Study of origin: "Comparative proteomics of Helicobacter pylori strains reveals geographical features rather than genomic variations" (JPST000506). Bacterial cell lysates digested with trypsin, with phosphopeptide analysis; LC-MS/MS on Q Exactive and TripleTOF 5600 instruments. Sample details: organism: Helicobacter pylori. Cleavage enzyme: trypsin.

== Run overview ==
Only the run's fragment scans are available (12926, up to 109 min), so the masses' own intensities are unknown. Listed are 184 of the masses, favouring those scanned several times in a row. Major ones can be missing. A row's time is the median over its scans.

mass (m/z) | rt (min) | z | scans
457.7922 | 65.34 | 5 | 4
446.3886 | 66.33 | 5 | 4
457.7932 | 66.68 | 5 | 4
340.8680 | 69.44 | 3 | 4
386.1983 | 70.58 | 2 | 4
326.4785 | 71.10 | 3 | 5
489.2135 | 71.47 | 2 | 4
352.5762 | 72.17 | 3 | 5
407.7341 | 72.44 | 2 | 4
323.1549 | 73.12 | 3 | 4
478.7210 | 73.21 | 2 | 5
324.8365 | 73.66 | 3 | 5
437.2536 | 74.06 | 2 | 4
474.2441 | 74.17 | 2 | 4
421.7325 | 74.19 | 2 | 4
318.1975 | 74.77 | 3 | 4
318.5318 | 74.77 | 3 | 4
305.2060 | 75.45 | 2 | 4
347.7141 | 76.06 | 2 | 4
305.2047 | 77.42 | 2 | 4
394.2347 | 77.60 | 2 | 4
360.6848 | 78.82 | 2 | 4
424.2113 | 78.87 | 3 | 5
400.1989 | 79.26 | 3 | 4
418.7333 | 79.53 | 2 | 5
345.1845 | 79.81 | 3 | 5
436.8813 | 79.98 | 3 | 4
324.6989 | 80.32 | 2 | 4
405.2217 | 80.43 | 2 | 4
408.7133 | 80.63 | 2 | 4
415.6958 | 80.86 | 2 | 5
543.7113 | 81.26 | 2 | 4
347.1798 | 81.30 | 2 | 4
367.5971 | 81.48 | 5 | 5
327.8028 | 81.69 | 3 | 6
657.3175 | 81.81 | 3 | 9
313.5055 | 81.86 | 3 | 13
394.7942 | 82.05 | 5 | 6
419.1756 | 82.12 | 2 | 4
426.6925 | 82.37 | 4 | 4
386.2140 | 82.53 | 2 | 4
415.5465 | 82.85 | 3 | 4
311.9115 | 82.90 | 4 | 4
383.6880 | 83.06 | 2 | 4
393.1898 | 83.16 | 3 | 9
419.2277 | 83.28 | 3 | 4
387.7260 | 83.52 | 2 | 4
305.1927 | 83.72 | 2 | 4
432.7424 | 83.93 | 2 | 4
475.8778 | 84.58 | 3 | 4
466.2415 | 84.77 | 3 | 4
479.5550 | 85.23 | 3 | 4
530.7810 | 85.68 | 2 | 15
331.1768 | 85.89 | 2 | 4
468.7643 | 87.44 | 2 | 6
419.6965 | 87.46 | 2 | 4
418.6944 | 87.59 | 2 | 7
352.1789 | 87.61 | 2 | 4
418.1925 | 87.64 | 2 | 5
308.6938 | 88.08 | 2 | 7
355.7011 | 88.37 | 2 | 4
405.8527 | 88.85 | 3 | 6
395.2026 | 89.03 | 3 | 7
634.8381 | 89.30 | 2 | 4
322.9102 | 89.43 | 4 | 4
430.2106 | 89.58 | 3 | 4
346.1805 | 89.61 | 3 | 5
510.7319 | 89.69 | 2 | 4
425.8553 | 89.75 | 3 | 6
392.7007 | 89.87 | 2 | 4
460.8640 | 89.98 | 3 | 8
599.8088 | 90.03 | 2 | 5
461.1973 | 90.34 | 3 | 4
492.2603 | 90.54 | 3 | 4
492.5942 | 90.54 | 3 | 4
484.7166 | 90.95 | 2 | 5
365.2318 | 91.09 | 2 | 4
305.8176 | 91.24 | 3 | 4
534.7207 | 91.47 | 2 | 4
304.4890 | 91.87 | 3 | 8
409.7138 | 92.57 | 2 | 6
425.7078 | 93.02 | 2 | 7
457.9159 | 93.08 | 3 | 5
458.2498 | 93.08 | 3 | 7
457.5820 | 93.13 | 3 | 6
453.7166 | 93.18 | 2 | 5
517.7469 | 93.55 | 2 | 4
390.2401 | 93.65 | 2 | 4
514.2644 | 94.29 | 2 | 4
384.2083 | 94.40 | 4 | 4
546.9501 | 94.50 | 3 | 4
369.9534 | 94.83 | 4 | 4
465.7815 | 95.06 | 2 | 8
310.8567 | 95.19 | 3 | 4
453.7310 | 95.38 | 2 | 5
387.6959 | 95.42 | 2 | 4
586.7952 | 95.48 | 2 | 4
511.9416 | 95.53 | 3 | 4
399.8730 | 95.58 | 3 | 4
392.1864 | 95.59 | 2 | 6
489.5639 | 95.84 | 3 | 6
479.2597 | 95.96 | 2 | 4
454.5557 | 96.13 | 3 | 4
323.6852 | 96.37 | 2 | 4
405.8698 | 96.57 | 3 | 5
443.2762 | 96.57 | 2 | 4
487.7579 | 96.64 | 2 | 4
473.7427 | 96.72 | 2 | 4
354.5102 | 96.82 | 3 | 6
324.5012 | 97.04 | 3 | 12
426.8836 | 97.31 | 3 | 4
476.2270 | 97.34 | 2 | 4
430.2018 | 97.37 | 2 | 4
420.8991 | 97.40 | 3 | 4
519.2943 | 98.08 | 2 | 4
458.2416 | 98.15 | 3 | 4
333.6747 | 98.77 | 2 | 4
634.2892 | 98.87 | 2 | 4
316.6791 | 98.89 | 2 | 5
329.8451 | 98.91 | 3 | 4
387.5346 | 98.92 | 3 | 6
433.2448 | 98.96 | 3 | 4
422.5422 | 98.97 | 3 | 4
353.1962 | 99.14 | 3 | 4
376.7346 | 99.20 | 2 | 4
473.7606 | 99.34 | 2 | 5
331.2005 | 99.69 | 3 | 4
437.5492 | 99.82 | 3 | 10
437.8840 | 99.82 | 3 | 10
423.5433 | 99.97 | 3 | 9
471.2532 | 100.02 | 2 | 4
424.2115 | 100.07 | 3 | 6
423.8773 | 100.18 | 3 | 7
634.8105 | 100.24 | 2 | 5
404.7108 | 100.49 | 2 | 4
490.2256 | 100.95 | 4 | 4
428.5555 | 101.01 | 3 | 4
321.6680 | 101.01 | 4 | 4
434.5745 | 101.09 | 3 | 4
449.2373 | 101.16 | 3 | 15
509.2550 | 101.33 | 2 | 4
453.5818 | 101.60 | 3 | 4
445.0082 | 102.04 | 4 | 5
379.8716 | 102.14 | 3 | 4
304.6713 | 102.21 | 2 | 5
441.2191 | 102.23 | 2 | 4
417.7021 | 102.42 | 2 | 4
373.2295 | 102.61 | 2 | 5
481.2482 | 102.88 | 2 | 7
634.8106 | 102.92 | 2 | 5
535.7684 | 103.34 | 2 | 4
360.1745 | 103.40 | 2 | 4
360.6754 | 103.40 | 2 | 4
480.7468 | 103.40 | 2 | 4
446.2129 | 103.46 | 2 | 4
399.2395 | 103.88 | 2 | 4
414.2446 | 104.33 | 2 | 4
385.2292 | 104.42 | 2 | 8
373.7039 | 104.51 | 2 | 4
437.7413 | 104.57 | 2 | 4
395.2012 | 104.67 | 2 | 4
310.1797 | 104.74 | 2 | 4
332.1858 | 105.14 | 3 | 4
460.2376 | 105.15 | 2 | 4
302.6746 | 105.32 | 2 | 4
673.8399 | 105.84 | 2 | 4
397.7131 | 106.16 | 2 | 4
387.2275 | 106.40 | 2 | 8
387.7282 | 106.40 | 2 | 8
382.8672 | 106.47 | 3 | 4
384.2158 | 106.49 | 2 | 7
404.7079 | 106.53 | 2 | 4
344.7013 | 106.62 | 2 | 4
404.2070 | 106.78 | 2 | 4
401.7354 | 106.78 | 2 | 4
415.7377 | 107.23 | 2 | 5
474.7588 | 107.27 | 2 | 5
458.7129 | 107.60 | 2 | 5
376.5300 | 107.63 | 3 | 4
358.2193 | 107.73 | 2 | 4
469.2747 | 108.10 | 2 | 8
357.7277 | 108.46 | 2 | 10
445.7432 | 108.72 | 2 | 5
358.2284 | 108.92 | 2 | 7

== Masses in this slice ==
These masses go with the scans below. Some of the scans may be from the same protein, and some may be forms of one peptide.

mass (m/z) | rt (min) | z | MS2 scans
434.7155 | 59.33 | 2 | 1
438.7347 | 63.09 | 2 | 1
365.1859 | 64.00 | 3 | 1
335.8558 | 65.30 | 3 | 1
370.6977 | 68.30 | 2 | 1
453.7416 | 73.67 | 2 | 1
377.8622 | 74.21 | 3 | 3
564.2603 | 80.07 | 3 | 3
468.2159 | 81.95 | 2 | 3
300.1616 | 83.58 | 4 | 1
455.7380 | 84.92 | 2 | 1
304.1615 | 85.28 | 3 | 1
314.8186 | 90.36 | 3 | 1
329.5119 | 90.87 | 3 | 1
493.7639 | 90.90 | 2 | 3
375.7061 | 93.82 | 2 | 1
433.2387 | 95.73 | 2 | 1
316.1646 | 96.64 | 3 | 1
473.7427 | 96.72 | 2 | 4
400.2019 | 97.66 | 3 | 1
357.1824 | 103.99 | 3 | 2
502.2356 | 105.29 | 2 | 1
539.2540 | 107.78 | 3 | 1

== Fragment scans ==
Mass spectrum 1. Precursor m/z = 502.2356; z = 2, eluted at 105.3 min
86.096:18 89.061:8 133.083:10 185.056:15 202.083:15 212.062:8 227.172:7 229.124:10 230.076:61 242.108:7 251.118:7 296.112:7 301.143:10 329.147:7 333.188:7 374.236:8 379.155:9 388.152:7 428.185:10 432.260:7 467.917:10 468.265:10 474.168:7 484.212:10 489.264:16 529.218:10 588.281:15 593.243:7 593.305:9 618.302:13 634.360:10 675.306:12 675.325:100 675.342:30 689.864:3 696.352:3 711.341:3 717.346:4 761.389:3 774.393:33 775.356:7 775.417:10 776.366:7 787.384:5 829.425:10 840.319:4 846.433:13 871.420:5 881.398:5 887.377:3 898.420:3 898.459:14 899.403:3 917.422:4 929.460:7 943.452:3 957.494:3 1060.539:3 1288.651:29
Likeliest peptide: DNVGEDNLK
Confidence: 0.99
Also possible: -
Labelled peaks:
374.236 → y3
489.264 → y4
618.302 → y5
675.325 → y6
774.393 → y7
230.076 → b2
329.147 → b3
301.143 → y5-NH3^2+
871.420 → y8-NH3
212.062 → b2-H2O
840.319 → b8-NH3
202.083 → a2
86.096 → immonium L/I

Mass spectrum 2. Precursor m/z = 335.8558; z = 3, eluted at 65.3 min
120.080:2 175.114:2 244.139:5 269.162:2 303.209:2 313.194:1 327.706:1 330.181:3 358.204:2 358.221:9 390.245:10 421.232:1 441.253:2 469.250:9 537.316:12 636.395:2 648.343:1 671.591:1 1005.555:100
Likeliest peptide: RSPQFSKR
Confidence: 0.99
Also possible: -
Labelled peaks:
303.209 → y2
390.245 → y3
537.316 → y4
269.162 → y4^2+
244.139 → b2
469.250 → b4
648.343 → y5-NH3
313.194 → a3
441.253 → a4
330.181 → precursor-NH3^3+
1005.555 → precursor
120.080 → immonium F

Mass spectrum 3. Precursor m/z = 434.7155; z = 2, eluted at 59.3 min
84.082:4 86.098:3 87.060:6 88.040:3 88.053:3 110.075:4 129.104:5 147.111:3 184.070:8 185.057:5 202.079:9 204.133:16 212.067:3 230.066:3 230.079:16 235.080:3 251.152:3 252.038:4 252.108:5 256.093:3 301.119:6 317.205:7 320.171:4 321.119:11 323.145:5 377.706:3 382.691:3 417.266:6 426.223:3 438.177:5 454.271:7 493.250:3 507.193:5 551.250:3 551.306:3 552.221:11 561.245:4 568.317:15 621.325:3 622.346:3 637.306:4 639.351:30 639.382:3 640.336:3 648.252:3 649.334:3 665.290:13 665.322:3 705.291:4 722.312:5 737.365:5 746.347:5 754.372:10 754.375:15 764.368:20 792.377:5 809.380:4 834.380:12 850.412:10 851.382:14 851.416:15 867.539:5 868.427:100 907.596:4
Likeliest peptide: NDANHIGK
Confidence: 0.99
Also possible: -
Labelled peaks:
147.111 → y1
204.133 → y2
454.271 → y4
568.317 → y5
639.351 → y6
754.375 → y7
230.079 → b2
301.119 → b3
552.221 → b5
665.290 → b6
722.312 → b7
737.365 → y7-NH3
212.067 → b2-H2O
705.291 → b7-NH3
202.079 → a2
323.145 → internal ANH
86.098 → immonium L/I

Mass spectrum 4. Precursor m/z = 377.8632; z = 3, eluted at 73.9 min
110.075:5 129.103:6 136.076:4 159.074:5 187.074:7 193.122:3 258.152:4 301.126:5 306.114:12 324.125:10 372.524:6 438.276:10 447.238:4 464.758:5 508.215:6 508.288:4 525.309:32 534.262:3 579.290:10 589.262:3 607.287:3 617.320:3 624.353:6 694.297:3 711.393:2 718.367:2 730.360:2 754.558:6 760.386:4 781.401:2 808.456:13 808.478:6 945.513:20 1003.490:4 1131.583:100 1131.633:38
Likeliest peptide: GEHPSVSYKK
Confidence: 0.99
Also possible: -
Labelled peaks:
438.276 → y3
525.309 → y4
711.393 → y6
808.456 → y7
945.513 → y8
187.074 → b2
324.125 → b3
508.215 → b5
607.287 → b6
129.103 → y1-H2O
306.114 → b3-H2O
589.262 → b6-H2O
159.074 → a2
579.290 → a6
1131.583 → precursor
136.076 → immonium Y

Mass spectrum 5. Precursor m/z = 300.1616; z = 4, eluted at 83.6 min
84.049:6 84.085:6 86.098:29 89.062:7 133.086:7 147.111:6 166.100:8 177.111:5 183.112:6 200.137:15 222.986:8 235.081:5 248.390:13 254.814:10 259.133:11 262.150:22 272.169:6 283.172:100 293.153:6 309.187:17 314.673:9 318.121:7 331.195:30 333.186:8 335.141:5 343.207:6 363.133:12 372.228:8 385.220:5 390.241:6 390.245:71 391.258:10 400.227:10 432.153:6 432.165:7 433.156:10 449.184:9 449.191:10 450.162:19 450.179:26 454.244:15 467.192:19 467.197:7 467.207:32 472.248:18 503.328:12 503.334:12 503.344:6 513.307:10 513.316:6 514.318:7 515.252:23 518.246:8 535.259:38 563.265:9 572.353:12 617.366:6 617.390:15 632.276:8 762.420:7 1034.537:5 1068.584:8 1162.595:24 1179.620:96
Likeliest peptide: ENHSINISRK
Confidence: 0.98
Also possible: -
Labelled peaks:
147.111 → y1
390.245 → y3
503.328 → y4
617.366 → y5
309.187 → y5^2+
1068.584 → y9
372.228 → y3-H2O
363.133 → b3-H2O
450.179 → b4-H2O
86.098 → immonium L/I

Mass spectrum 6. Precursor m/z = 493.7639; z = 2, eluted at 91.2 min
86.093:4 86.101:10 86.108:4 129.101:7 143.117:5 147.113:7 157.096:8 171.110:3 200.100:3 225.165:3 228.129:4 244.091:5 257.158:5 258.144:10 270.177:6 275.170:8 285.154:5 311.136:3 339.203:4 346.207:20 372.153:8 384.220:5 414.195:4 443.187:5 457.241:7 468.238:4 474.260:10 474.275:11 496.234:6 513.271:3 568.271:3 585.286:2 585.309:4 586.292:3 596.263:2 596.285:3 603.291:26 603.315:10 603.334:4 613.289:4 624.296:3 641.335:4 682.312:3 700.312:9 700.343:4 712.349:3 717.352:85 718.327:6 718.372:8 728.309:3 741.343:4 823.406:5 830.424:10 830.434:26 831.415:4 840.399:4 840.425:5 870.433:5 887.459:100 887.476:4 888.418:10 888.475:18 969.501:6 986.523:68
Likeliest peptide: VGLNEQAQK
Confidence: 0.99
Also possible: -
Labelled peaks:
147.113 → y1
275.170 → y2
346.207 → y3
474.260 → y4
603.315 → y5
717.352 → y6
830.434 → y7
887.459 → y8
157.096 → b2
270.177 → b3
384.220 → b4
513.271 → b5
641.335 → b6
712.349 → b7
840.425 → b8
257.158 → y2-H2O
258.144 → y2-NH3
457.241 → y4-NH3
585.309 → y5-H2O
586.292 → y5-NH3
700.312 → y6-NH3
870.433 → y8-NH3
496.234 → b5-NH3
624.296 → b6-NH3
823.406 → b8-NH3
129.101 → a2
986.523 → precursor
244.091 → internal NE
285.154 → internal GLN
372.153 → internal NEQ
414.195 → internal GLNE
443.187 → internal NEQA

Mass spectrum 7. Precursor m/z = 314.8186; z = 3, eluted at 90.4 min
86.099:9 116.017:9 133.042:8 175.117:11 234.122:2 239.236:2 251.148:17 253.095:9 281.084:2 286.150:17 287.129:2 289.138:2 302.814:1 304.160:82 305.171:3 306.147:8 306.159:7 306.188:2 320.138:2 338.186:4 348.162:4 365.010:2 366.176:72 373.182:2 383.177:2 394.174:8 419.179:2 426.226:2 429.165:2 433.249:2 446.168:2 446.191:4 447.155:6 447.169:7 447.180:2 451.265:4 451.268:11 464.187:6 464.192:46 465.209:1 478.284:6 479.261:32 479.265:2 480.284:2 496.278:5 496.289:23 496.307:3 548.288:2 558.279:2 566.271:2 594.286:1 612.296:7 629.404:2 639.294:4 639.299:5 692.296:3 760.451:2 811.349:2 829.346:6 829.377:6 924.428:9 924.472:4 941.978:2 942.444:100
Likeliest peptide: IHDLC[+57.0215]ER
Confidence: 0.99
Also possible: -
Labelled peaks:
175.117 → y1
304.160 → y2
464.192 → y3
289.138 → y4^2+
692.296 → y5
829.377 → y6
251.148 → b2
366.176 → b3
479.261 → b4
639.294 → b5
286.150 → y2-H2O
447.169 → y3-NH3
811.349 → y6-H2O
348.162 → b3-H2O
338.186 → a3
451.265 → a4
942.444 → precursor
253.095 → internal HD
86.099 → immonium L/I
133.042 → immonium C(cam)

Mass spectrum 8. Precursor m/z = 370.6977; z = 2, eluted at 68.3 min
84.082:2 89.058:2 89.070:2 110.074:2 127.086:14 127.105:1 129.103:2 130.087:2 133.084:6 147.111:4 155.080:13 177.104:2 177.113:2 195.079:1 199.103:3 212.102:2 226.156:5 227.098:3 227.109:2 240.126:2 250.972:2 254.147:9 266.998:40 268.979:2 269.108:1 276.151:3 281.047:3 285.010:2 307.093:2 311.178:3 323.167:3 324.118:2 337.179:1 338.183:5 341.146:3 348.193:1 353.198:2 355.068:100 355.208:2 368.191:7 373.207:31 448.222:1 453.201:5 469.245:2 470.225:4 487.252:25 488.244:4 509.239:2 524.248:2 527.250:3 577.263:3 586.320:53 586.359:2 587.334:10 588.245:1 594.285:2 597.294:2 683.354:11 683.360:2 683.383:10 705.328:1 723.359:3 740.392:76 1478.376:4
Likeliest peptide: GPVNPEK
Confidence: 0.99
Also possible: -
Labelled peaks:
147.111 → y1
276.151 → y2
373.207 → y3
487.252 → y4
586.320 → y5
683.383 → y6
155.080 → b2
254.147 → b3
368.191 → b4
594.285 → b6
129.103 → y1-H2O
130.087 → y1-NH3
469.245 → y4-H2O
470.225 → y4-NH3
448.222 → b5-NH3
577.263 → b6-NH3
127.086 → a2
226.156 → a3
740.392 → precursor
341.146 → internal NPE

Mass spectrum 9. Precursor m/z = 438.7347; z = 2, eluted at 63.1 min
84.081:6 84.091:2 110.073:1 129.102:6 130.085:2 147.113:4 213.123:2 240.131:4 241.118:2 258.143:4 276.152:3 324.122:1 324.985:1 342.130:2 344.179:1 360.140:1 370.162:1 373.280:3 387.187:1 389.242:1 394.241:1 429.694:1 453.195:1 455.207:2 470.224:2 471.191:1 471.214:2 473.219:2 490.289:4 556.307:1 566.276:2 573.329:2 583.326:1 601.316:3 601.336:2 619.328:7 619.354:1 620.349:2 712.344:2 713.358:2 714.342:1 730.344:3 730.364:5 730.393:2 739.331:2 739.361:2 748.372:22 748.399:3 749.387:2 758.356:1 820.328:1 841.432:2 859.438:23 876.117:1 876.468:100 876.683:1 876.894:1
Likeliest peptide: KEETLEK
Confidence: 0.98
Also possible: -
Labelled peaks:
147.113 → y1
276.152 → y2
389.242 → y3
490.289 → y4
619.328 → y5
748.372 → y6
258.143 → b2
387.187 → b3
601.316 → b5
730.364 → b6
129.102 → y1-H2O
130.085 → y1-NH3
240.131 → b2-H2O
241.118 → b2-NH3
370.162 → b3-NH3
470.224 → b4-H2O
471.214 → b4-NH3
712.344 → b6-H2O
876.468 → precursor
342.130 → internal EET-H2O
344.179 → internal ETL
360.140 → internal EET
84.081 → immonium K-NH3

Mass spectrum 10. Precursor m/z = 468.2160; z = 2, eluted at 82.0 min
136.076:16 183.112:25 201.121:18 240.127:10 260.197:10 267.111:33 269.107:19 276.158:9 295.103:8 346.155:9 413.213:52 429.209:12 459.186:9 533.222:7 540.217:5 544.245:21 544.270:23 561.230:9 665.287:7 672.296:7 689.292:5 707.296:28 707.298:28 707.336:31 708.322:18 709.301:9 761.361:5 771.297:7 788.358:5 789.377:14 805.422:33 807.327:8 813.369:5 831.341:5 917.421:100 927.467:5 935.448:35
Likeliest peptide: not identified

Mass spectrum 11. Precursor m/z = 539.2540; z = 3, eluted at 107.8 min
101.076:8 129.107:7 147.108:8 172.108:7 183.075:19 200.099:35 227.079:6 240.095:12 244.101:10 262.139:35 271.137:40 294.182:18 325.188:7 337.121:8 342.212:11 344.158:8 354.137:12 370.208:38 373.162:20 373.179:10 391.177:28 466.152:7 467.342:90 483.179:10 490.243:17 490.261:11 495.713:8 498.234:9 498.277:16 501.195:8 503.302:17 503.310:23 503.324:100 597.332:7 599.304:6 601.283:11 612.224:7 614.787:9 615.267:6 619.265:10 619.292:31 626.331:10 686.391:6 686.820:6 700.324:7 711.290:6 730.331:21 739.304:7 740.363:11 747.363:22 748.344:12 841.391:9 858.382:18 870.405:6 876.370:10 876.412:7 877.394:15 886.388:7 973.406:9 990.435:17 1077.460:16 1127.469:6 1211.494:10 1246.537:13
Likeliest peptide: AQAVQQNEQEVEDK
Confidence: 0.99
Also possible: -
Labelled peaks:
262.139 → y2
391.177 → y3
490.243 → y4
619.292 → y5
747.363 → y6
876.370 → y7
990.435 → y8
495.713 → y8^2+
1246.537 → y10
200.099 → b2
271.137 → b3
370.208 → b4
626.331 → b6
740.363 → b7
373.179 → y3-H2O
601.283 → y5-H2O
730.331 → y6-NH3
858.382 → y7-H2O
973.406 → y8-NH3
614.787 → y10-H2O^2+
615.267 → y10-NH3^2+
700.324 → y12-NH3^2+
183.075 → b2-NH3
172.108 → a2
342.212 → a4

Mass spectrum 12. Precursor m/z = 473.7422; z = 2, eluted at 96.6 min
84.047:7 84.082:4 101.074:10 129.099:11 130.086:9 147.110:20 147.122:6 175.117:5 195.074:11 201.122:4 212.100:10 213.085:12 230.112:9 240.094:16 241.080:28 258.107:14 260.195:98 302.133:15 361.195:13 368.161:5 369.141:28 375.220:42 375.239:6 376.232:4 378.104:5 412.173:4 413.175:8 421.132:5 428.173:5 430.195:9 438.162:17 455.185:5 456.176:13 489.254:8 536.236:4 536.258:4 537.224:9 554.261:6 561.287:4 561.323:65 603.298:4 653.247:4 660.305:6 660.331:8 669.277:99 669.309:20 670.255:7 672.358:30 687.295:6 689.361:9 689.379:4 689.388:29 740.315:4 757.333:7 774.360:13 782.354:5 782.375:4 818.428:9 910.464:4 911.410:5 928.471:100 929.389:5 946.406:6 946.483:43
Likeliest peptide: QEQSVDIK
Confidence: 0.99
Also possible: -
Labelled peaks:
147.110 → y1
260.195 → y2
375.220 → y3
561.323 → y5
689.379 → y6
818.428 → y7
258.107 → b2
687.295 → b6
130.086 → y1-NH3
672.358 → y6-NH3
240.094 → b2-H2O
241.080 → b2-NH3
368.161 → b3-H2O
369.141 → b3-NH3
455.185 → b4-H2O
456.176 → b4-NH3
554.261 → b5-H2O
669.277 → b6-H2O
670.255 → b6-NH3
782.375 → b7-H2O
230.112 → a2
946.483 → precursor
302.133 → internal SVD
84.082 → immonium K-NH3

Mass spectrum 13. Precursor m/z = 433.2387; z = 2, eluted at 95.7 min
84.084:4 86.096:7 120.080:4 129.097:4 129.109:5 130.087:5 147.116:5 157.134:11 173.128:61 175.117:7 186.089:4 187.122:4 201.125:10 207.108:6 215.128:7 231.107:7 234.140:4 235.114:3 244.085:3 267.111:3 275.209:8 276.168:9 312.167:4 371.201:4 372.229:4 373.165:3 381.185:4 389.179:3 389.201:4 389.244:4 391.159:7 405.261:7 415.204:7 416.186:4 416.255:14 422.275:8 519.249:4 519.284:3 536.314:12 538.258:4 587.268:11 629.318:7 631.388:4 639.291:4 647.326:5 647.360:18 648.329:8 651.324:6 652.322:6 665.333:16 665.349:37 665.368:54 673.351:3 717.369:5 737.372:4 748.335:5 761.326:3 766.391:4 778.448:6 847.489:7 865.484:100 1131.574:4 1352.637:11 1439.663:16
Likeliest peptide: SIENFKK
Confidence: 0.95
Also possible: -
Labelled peaks:
147.116 → y1
275.209 → y2
422.275 → y3
536.314 → y4
665.368 → y5
778.448 → y6
201.125 → b2
130.087 → y1-NH3
519.284 → y4-NH3
647.360 → y5-H2O
648.329 → y5-NH3
173.128 → a2
865.484 → precursor
86.096 → immonium L/I
120.080 → immonium F

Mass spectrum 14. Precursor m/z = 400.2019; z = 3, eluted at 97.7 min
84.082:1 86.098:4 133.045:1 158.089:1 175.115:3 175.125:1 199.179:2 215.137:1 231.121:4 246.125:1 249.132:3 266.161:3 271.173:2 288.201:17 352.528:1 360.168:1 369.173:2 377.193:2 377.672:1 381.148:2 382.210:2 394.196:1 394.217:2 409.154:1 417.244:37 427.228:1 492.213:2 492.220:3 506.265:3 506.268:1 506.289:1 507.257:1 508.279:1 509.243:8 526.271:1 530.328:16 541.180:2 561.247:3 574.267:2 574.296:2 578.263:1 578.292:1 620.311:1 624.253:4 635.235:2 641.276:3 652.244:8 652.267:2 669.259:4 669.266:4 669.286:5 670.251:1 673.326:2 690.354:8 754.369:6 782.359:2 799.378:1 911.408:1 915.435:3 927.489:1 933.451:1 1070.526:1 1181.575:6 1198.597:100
Likeliest peptide: KHQDC[+57.0215]IELR
Confidence: 0.99
Also possible: -
Labelled peaks:
288.201 → y2
417.244 → y3
530.328 → y4
690.354 → y5
933.451 → y7
1070.526 → y8
266.161 → b2
394.217 → b3
509.243 → b4
669.286 → b5
782.359 → b6
911.408 → b7
158.089 → y1-NH3
271.173 → y2-NH3
673.326 → y5-NH3
915.435 → y7-H2O
249.132 → b2-NH3
377.193 → b3-NH3
492.220 → b4-NH3
246.125 → b4-H2O^2+
652.244 → b5-NH3
641.276 → a5
394.196 → precursor-H2O^3+
1198.597 → precursor
381.148 → internal HQD
541.180 → internal HQDC[+57.0215]
84.082 → immonium K-NH3
86.098 → immonium L/I

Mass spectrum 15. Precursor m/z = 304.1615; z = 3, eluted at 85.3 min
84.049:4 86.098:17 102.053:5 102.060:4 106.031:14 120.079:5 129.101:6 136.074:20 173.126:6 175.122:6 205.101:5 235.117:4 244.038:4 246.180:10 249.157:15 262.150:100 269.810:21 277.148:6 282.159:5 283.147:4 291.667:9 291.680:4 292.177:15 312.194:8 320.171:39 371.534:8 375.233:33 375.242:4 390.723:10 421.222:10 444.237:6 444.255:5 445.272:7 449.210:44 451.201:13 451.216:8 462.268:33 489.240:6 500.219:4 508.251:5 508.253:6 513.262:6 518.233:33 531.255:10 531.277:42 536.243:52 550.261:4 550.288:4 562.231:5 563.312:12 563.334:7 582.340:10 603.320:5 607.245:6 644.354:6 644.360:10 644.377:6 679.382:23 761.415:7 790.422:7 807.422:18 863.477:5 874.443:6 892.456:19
Likeliest peptide: RYESLSR
Confidence: 0.98
Also possible: -
Labelled peaks:
262.150 → y2
375.233 → y3
462.268 → y4
320.171 → b2
449.210 → b3
536.243 → b4
444.255 → y4-H2O
518.233 → b4-H2O
292.177 → a2
421.222 → a3
508.251 → a4
86.098 → immonium L/I
102.053 → immonium E
136.074 → immonium Y

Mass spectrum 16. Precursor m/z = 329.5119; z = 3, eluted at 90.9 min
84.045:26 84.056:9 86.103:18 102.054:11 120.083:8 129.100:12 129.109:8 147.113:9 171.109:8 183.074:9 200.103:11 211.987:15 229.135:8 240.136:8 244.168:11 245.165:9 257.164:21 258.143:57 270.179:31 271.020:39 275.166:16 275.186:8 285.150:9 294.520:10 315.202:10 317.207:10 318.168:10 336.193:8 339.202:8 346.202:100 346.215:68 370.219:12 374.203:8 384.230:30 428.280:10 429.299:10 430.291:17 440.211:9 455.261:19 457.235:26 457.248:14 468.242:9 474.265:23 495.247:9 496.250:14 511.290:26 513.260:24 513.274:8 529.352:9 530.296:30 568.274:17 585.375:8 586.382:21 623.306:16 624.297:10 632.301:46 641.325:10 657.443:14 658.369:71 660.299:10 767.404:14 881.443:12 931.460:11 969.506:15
The same neutral mass as scan 6, in a different charge state and at about the same time. Recurring here: that scan's b3, b4, b5, b6, y1, y2, y3 and y4.
Likeliest peptide: VGLNEQAQK
Confidence: 0.99
Also possible: -
Labelled peaks:
147.113 → y1
275.166 → y2
346.215 → y3
474.265 → y4
270.179 → b3
384.230 → b4
513.260 → b5
641.325 → b6
258.143 → y2-NH3
457.235 → y4-NH3
495.247 → b5-H2O
496.250 → b5-NH3
623.306 → b6-H2O
624.297 → b6-NH3
129.100 → a2
84.045 → immonium E-H2O
102.054 → immonium E

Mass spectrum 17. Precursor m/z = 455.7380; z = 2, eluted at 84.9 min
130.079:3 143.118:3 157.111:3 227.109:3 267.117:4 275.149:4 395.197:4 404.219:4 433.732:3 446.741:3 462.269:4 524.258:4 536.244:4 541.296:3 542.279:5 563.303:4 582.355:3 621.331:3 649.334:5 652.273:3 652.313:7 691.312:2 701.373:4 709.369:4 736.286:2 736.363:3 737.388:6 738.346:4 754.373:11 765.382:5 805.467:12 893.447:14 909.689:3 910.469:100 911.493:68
Likeliest peptide: RYESLSR
Confidence: 0.90
Also possible: -
Labelled peaks:
462.269 → y4
754.373 → y6
536.244 → b4
649.334 → b5
736.363 → b6
446.741 → precursor-H2O^2+
910.469 → precursor

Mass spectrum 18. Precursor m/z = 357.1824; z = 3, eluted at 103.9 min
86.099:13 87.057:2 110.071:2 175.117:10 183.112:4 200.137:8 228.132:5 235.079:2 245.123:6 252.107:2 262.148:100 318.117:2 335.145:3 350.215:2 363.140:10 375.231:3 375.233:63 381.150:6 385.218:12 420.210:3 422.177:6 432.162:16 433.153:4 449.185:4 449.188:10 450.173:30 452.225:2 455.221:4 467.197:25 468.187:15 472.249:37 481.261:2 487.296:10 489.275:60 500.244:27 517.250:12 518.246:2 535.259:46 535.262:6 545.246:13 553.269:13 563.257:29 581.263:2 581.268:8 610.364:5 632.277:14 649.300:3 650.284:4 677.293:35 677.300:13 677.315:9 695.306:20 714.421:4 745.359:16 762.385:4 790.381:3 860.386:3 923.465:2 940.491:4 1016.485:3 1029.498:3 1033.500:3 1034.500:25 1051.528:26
Relative to scan 5, this peptide measures about 128.09 Da lighter. Shifted by that mass: scan 5's y3 to 262.148 (y2 here), y4 to 375.233 (y3 here), y5 to 489.275 (y4 here), y9 to 940.491 (y8 here).
Likeliest peptide: ENHSINISR
Confidence: 0.99
Also possible: -
Labelled peaks:
175.117 → y1
262.148 → y2
375.233 → y3
489.275 → y4
940.491 → y8
381.150 → b3
468.187 → b4
581.268 → b5
695.306 → b6
245.123 → y2-NH3
472.249 → y4-NH3
923.465 → y8-NH3
363.140 → b3-H2O
450.173 → b4-H2O
563.257 → b5-H2O
677.300 → b6-H2O
790.381 → b7-H2O
553.269 → a5
200.137 → internal IN-CO
228.132 → internal IN
252.107 → internal NH
452.225 → internal NHSI
110.071 → immonium H

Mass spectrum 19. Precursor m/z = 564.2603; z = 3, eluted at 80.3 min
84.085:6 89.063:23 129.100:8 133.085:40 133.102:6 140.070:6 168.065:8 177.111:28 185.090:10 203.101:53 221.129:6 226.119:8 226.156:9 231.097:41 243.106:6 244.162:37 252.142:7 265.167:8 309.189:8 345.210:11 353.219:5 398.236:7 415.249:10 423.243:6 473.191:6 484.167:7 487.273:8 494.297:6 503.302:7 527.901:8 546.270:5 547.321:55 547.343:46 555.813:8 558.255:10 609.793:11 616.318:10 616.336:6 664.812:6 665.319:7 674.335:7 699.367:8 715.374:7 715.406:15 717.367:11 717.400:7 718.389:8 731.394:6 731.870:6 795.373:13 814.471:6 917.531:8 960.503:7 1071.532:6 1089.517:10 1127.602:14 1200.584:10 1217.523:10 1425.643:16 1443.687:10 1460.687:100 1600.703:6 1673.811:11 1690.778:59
Likeliest peptide: TENQEEDKTEATAPK
Confidence: 0.99
Also possible: -
Labelled peaks:
244.162 → y2
616.336 → y6
717.367 → y7
423.243 → y8^2+
960.503 → y9
609.793 → y11^2+
1460.687 → y13
795.373 → y14^2+
231.097 → b2
473.191 → b4
129.100 → y1-H2O
226.156 → y2-H2O
398.236 → y4-H2O
699.367 → y7-H2O
1071.532 → y10-H2O
1200.584 → y11-H2O
664.812 → y12-H2O^2+
665.319 → y12-NH3^2+
1443.687 → y13-NH3
203.101 → a2
558.255 → precursor-H2O^3+
1690.778 → precursor

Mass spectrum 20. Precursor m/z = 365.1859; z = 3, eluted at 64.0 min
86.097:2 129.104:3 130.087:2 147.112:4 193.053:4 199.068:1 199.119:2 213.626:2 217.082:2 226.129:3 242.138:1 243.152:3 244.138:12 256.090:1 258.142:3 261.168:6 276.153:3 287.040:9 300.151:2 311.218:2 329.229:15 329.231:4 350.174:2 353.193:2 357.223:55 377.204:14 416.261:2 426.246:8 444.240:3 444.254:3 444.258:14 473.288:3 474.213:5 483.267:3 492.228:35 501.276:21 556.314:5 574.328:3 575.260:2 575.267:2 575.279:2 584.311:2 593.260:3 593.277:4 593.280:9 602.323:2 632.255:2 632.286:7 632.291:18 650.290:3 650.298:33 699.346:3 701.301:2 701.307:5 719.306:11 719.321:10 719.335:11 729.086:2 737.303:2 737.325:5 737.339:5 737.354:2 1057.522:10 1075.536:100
Likeliest peptide: RSISGTDTEK
Confidence: 0.99
Also possible: -
Labelled peaks:
147.112 → y1
276.153 → y2
377.204 → y3
492.228 → y4
593.277 → y5
650.298 → y6
737.325 → y7
244.138 → b2
357.223 → b3
444.258 → b4
501.276 → b5
602.323 → b6
130.087 → y1-NH3
258.142 → y2-H2O
474.213 → y4-H2O
575.267 → y5-H2O
632.291 → y6-H2O
719.321 → y7-H2O
226.129 → b2-H2O
426.246 → b4-H2O
213.626 → b4-H2O^2+
483.267 → b5-H2O
242.138 → b5-H2O^2+
584.311 → b6-H2O
699.346 → b7-H2O
350.174 → b7-H2O^2+
329.229 → a3
416.261 → a4
574.328 → a6
199.068 → internal TD-H2O
217.082 → internal TD
86.097 → immonium L/I

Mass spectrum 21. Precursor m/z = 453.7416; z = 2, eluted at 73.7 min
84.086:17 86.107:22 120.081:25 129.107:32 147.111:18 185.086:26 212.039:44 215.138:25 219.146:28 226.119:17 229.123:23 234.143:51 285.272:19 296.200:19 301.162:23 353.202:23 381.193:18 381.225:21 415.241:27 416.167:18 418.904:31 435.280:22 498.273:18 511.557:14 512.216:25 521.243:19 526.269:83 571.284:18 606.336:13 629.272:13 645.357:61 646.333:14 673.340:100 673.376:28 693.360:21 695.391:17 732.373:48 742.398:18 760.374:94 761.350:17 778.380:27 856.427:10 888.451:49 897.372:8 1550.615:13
Likeliest peptide: [+57.0215]-RSPQFSK
Confidence: 0.85
Also possible: -
Labelled peaks:
147.111 → y1
234.143 → y2
606.336 → y5
693.360 → y6
301.162 → b2
526.269 → b4
673.340 → b5
760.374 → b6
381.193 → b3-NH3
732.373 → a6
120.081 → immonium F

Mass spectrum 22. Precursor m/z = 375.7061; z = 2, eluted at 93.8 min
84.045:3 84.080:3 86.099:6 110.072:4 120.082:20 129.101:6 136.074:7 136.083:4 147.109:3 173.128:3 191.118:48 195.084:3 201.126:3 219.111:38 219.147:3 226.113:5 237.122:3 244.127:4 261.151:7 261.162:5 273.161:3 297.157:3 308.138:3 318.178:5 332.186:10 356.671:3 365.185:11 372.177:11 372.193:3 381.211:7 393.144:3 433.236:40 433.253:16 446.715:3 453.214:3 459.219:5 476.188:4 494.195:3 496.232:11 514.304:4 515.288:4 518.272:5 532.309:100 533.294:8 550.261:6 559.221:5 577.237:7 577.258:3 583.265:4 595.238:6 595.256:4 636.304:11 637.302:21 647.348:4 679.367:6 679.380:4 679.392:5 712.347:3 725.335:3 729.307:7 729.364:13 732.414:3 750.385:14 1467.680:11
Likeliest peptide: AFVTANK
Confidence: 0.45
Also possible: -
Labelled peaks:
147.109 → y1
261.151 → y2
332.186 → y3
433.236 → y4
532.309 → y5
679.380 → y6
219.111 → b2
318.178 → b3
129.101 → y1-H2O
244.127 → y2-NH3
514.304 → y5-H2O
515.288 → y5-NH3
191.118 → a2
84.080 → immonium K-NH3
120.082 → immonium F

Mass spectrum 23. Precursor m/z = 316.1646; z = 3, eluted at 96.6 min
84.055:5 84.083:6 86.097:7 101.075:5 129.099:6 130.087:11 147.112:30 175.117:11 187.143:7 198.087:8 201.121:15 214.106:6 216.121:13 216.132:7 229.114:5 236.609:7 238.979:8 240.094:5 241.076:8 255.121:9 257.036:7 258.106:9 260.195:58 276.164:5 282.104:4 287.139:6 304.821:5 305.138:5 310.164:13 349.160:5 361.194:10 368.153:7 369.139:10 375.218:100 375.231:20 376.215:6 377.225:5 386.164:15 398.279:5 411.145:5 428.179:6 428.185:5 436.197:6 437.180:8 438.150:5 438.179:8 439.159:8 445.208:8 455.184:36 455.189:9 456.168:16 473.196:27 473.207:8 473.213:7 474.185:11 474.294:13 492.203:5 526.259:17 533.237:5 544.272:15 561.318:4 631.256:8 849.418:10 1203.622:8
Same neutral mass as scan 12, at another charge and at about the same time. Recurring here: that scan's b2, y1, y2, y3 and y5.
Likeliest peptide: QEQSVDIK
Confidence: 0.99
Also possible: -
Labelled peaks:
147.112 → y1
260.195 → y2
375.218 → y3
474.294 → y4
561.318 → y5
258.106 → b2
386.164 → b3
473.196 → b4
130.087 → y1-NH3
240.094 → b2-H2O
241.076 → b2-NH3
368.153 → b3-H2O
369.139 → b3-NH3
455.189 → b4-H2O
456.168 → b4-NH3
310.164 → precursor-H2O^3+
86.097 → immonium L/I

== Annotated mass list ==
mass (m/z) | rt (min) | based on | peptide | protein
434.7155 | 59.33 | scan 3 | NDANHIGK | rpsA
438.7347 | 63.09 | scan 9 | KEETLEK | rpsA
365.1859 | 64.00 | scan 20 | RSISGTDTEK | lpp20
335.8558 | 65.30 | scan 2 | RSPQFSKR | rpsI
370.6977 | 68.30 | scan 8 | GPVNPEK | rpsA
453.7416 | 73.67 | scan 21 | [+57.0215]-RSPQFSK | rpsI
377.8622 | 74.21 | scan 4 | GEHPSVSYKK | rpsA
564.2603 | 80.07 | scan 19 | TENQEEDKTEATAPK | NADH-quinone oxidoreductase subunit G (A0A7K1P0K7)
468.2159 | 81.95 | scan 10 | no label | -
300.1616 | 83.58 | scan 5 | ENHSINISRK | rpsA
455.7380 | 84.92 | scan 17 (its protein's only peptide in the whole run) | RYESLSR | Sialidase (A0A7K1P0K0) (rests on one peptide)
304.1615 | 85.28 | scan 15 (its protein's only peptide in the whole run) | RYESLSR | Sialidase (A0A7K1P0K0) (rests on one peptide)
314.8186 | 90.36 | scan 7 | IHDLC[+57.0215]ER | Ni/Fe hydrogenase (A0A1Q9J9Y9)
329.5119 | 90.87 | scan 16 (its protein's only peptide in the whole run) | VGLNEQAQK | a variant or close relative of Cytochrome c1 (A0A438XZN3) (rests on one peptide)
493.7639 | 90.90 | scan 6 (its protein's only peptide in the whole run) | VGLNEQAQK | a variant or close relative of Cytochrome c1 (A0A438XZN3) (rests on one peptide)
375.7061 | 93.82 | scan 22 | AFVTANK (only a guess) | hom, if the peptide is right
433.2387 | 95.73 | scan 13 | SIENFKK | babB
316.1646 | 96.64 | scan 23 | QEQSVDIK | rpsI
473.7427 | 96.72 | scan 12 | QEQSVDIK | rpsI
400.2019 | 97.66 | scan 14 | KHQDC[+57.0215]IELR | hom
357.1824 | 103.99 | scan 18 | ENHSINISR | rpsA
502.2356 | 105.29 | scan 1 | DNVGEDNLK | NADH-quinone oxidoreductase subunit G (A0A7K1P0K7) (or a close relative)
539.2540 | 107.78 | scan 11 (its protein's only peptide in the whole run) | AQAVQQNEQEVEDK | DUF3972 domain-containing protein (A0AAC8SAL3) (rests on one peptide)

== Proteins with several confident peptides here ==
- Scans 1 and 19: 2 peptides of NADH-quinone oxidoreductase subunit G (F7218_03820, A0A7K1P0K7). These scans cover residues 155-163 and 482-496 of its 844 residues. 1 of the peptides could also come from a close relative.
- Scans 2, 12, 21 and 23: 3 peptides of Small ribosomal subunit protein uS9 (rpsI, P66637). These scans cover residues 56-63 and 122-129 of its 129 residues.
- Scans 3, 4, 5, 8, 9 and 18: 6 peptides of Small ribosomal subunit protein bS1 (rpsA, P56008). These scans cover residues 27-33, 91-100, 155-162, 174-183 and 239-245 of its 556 residues.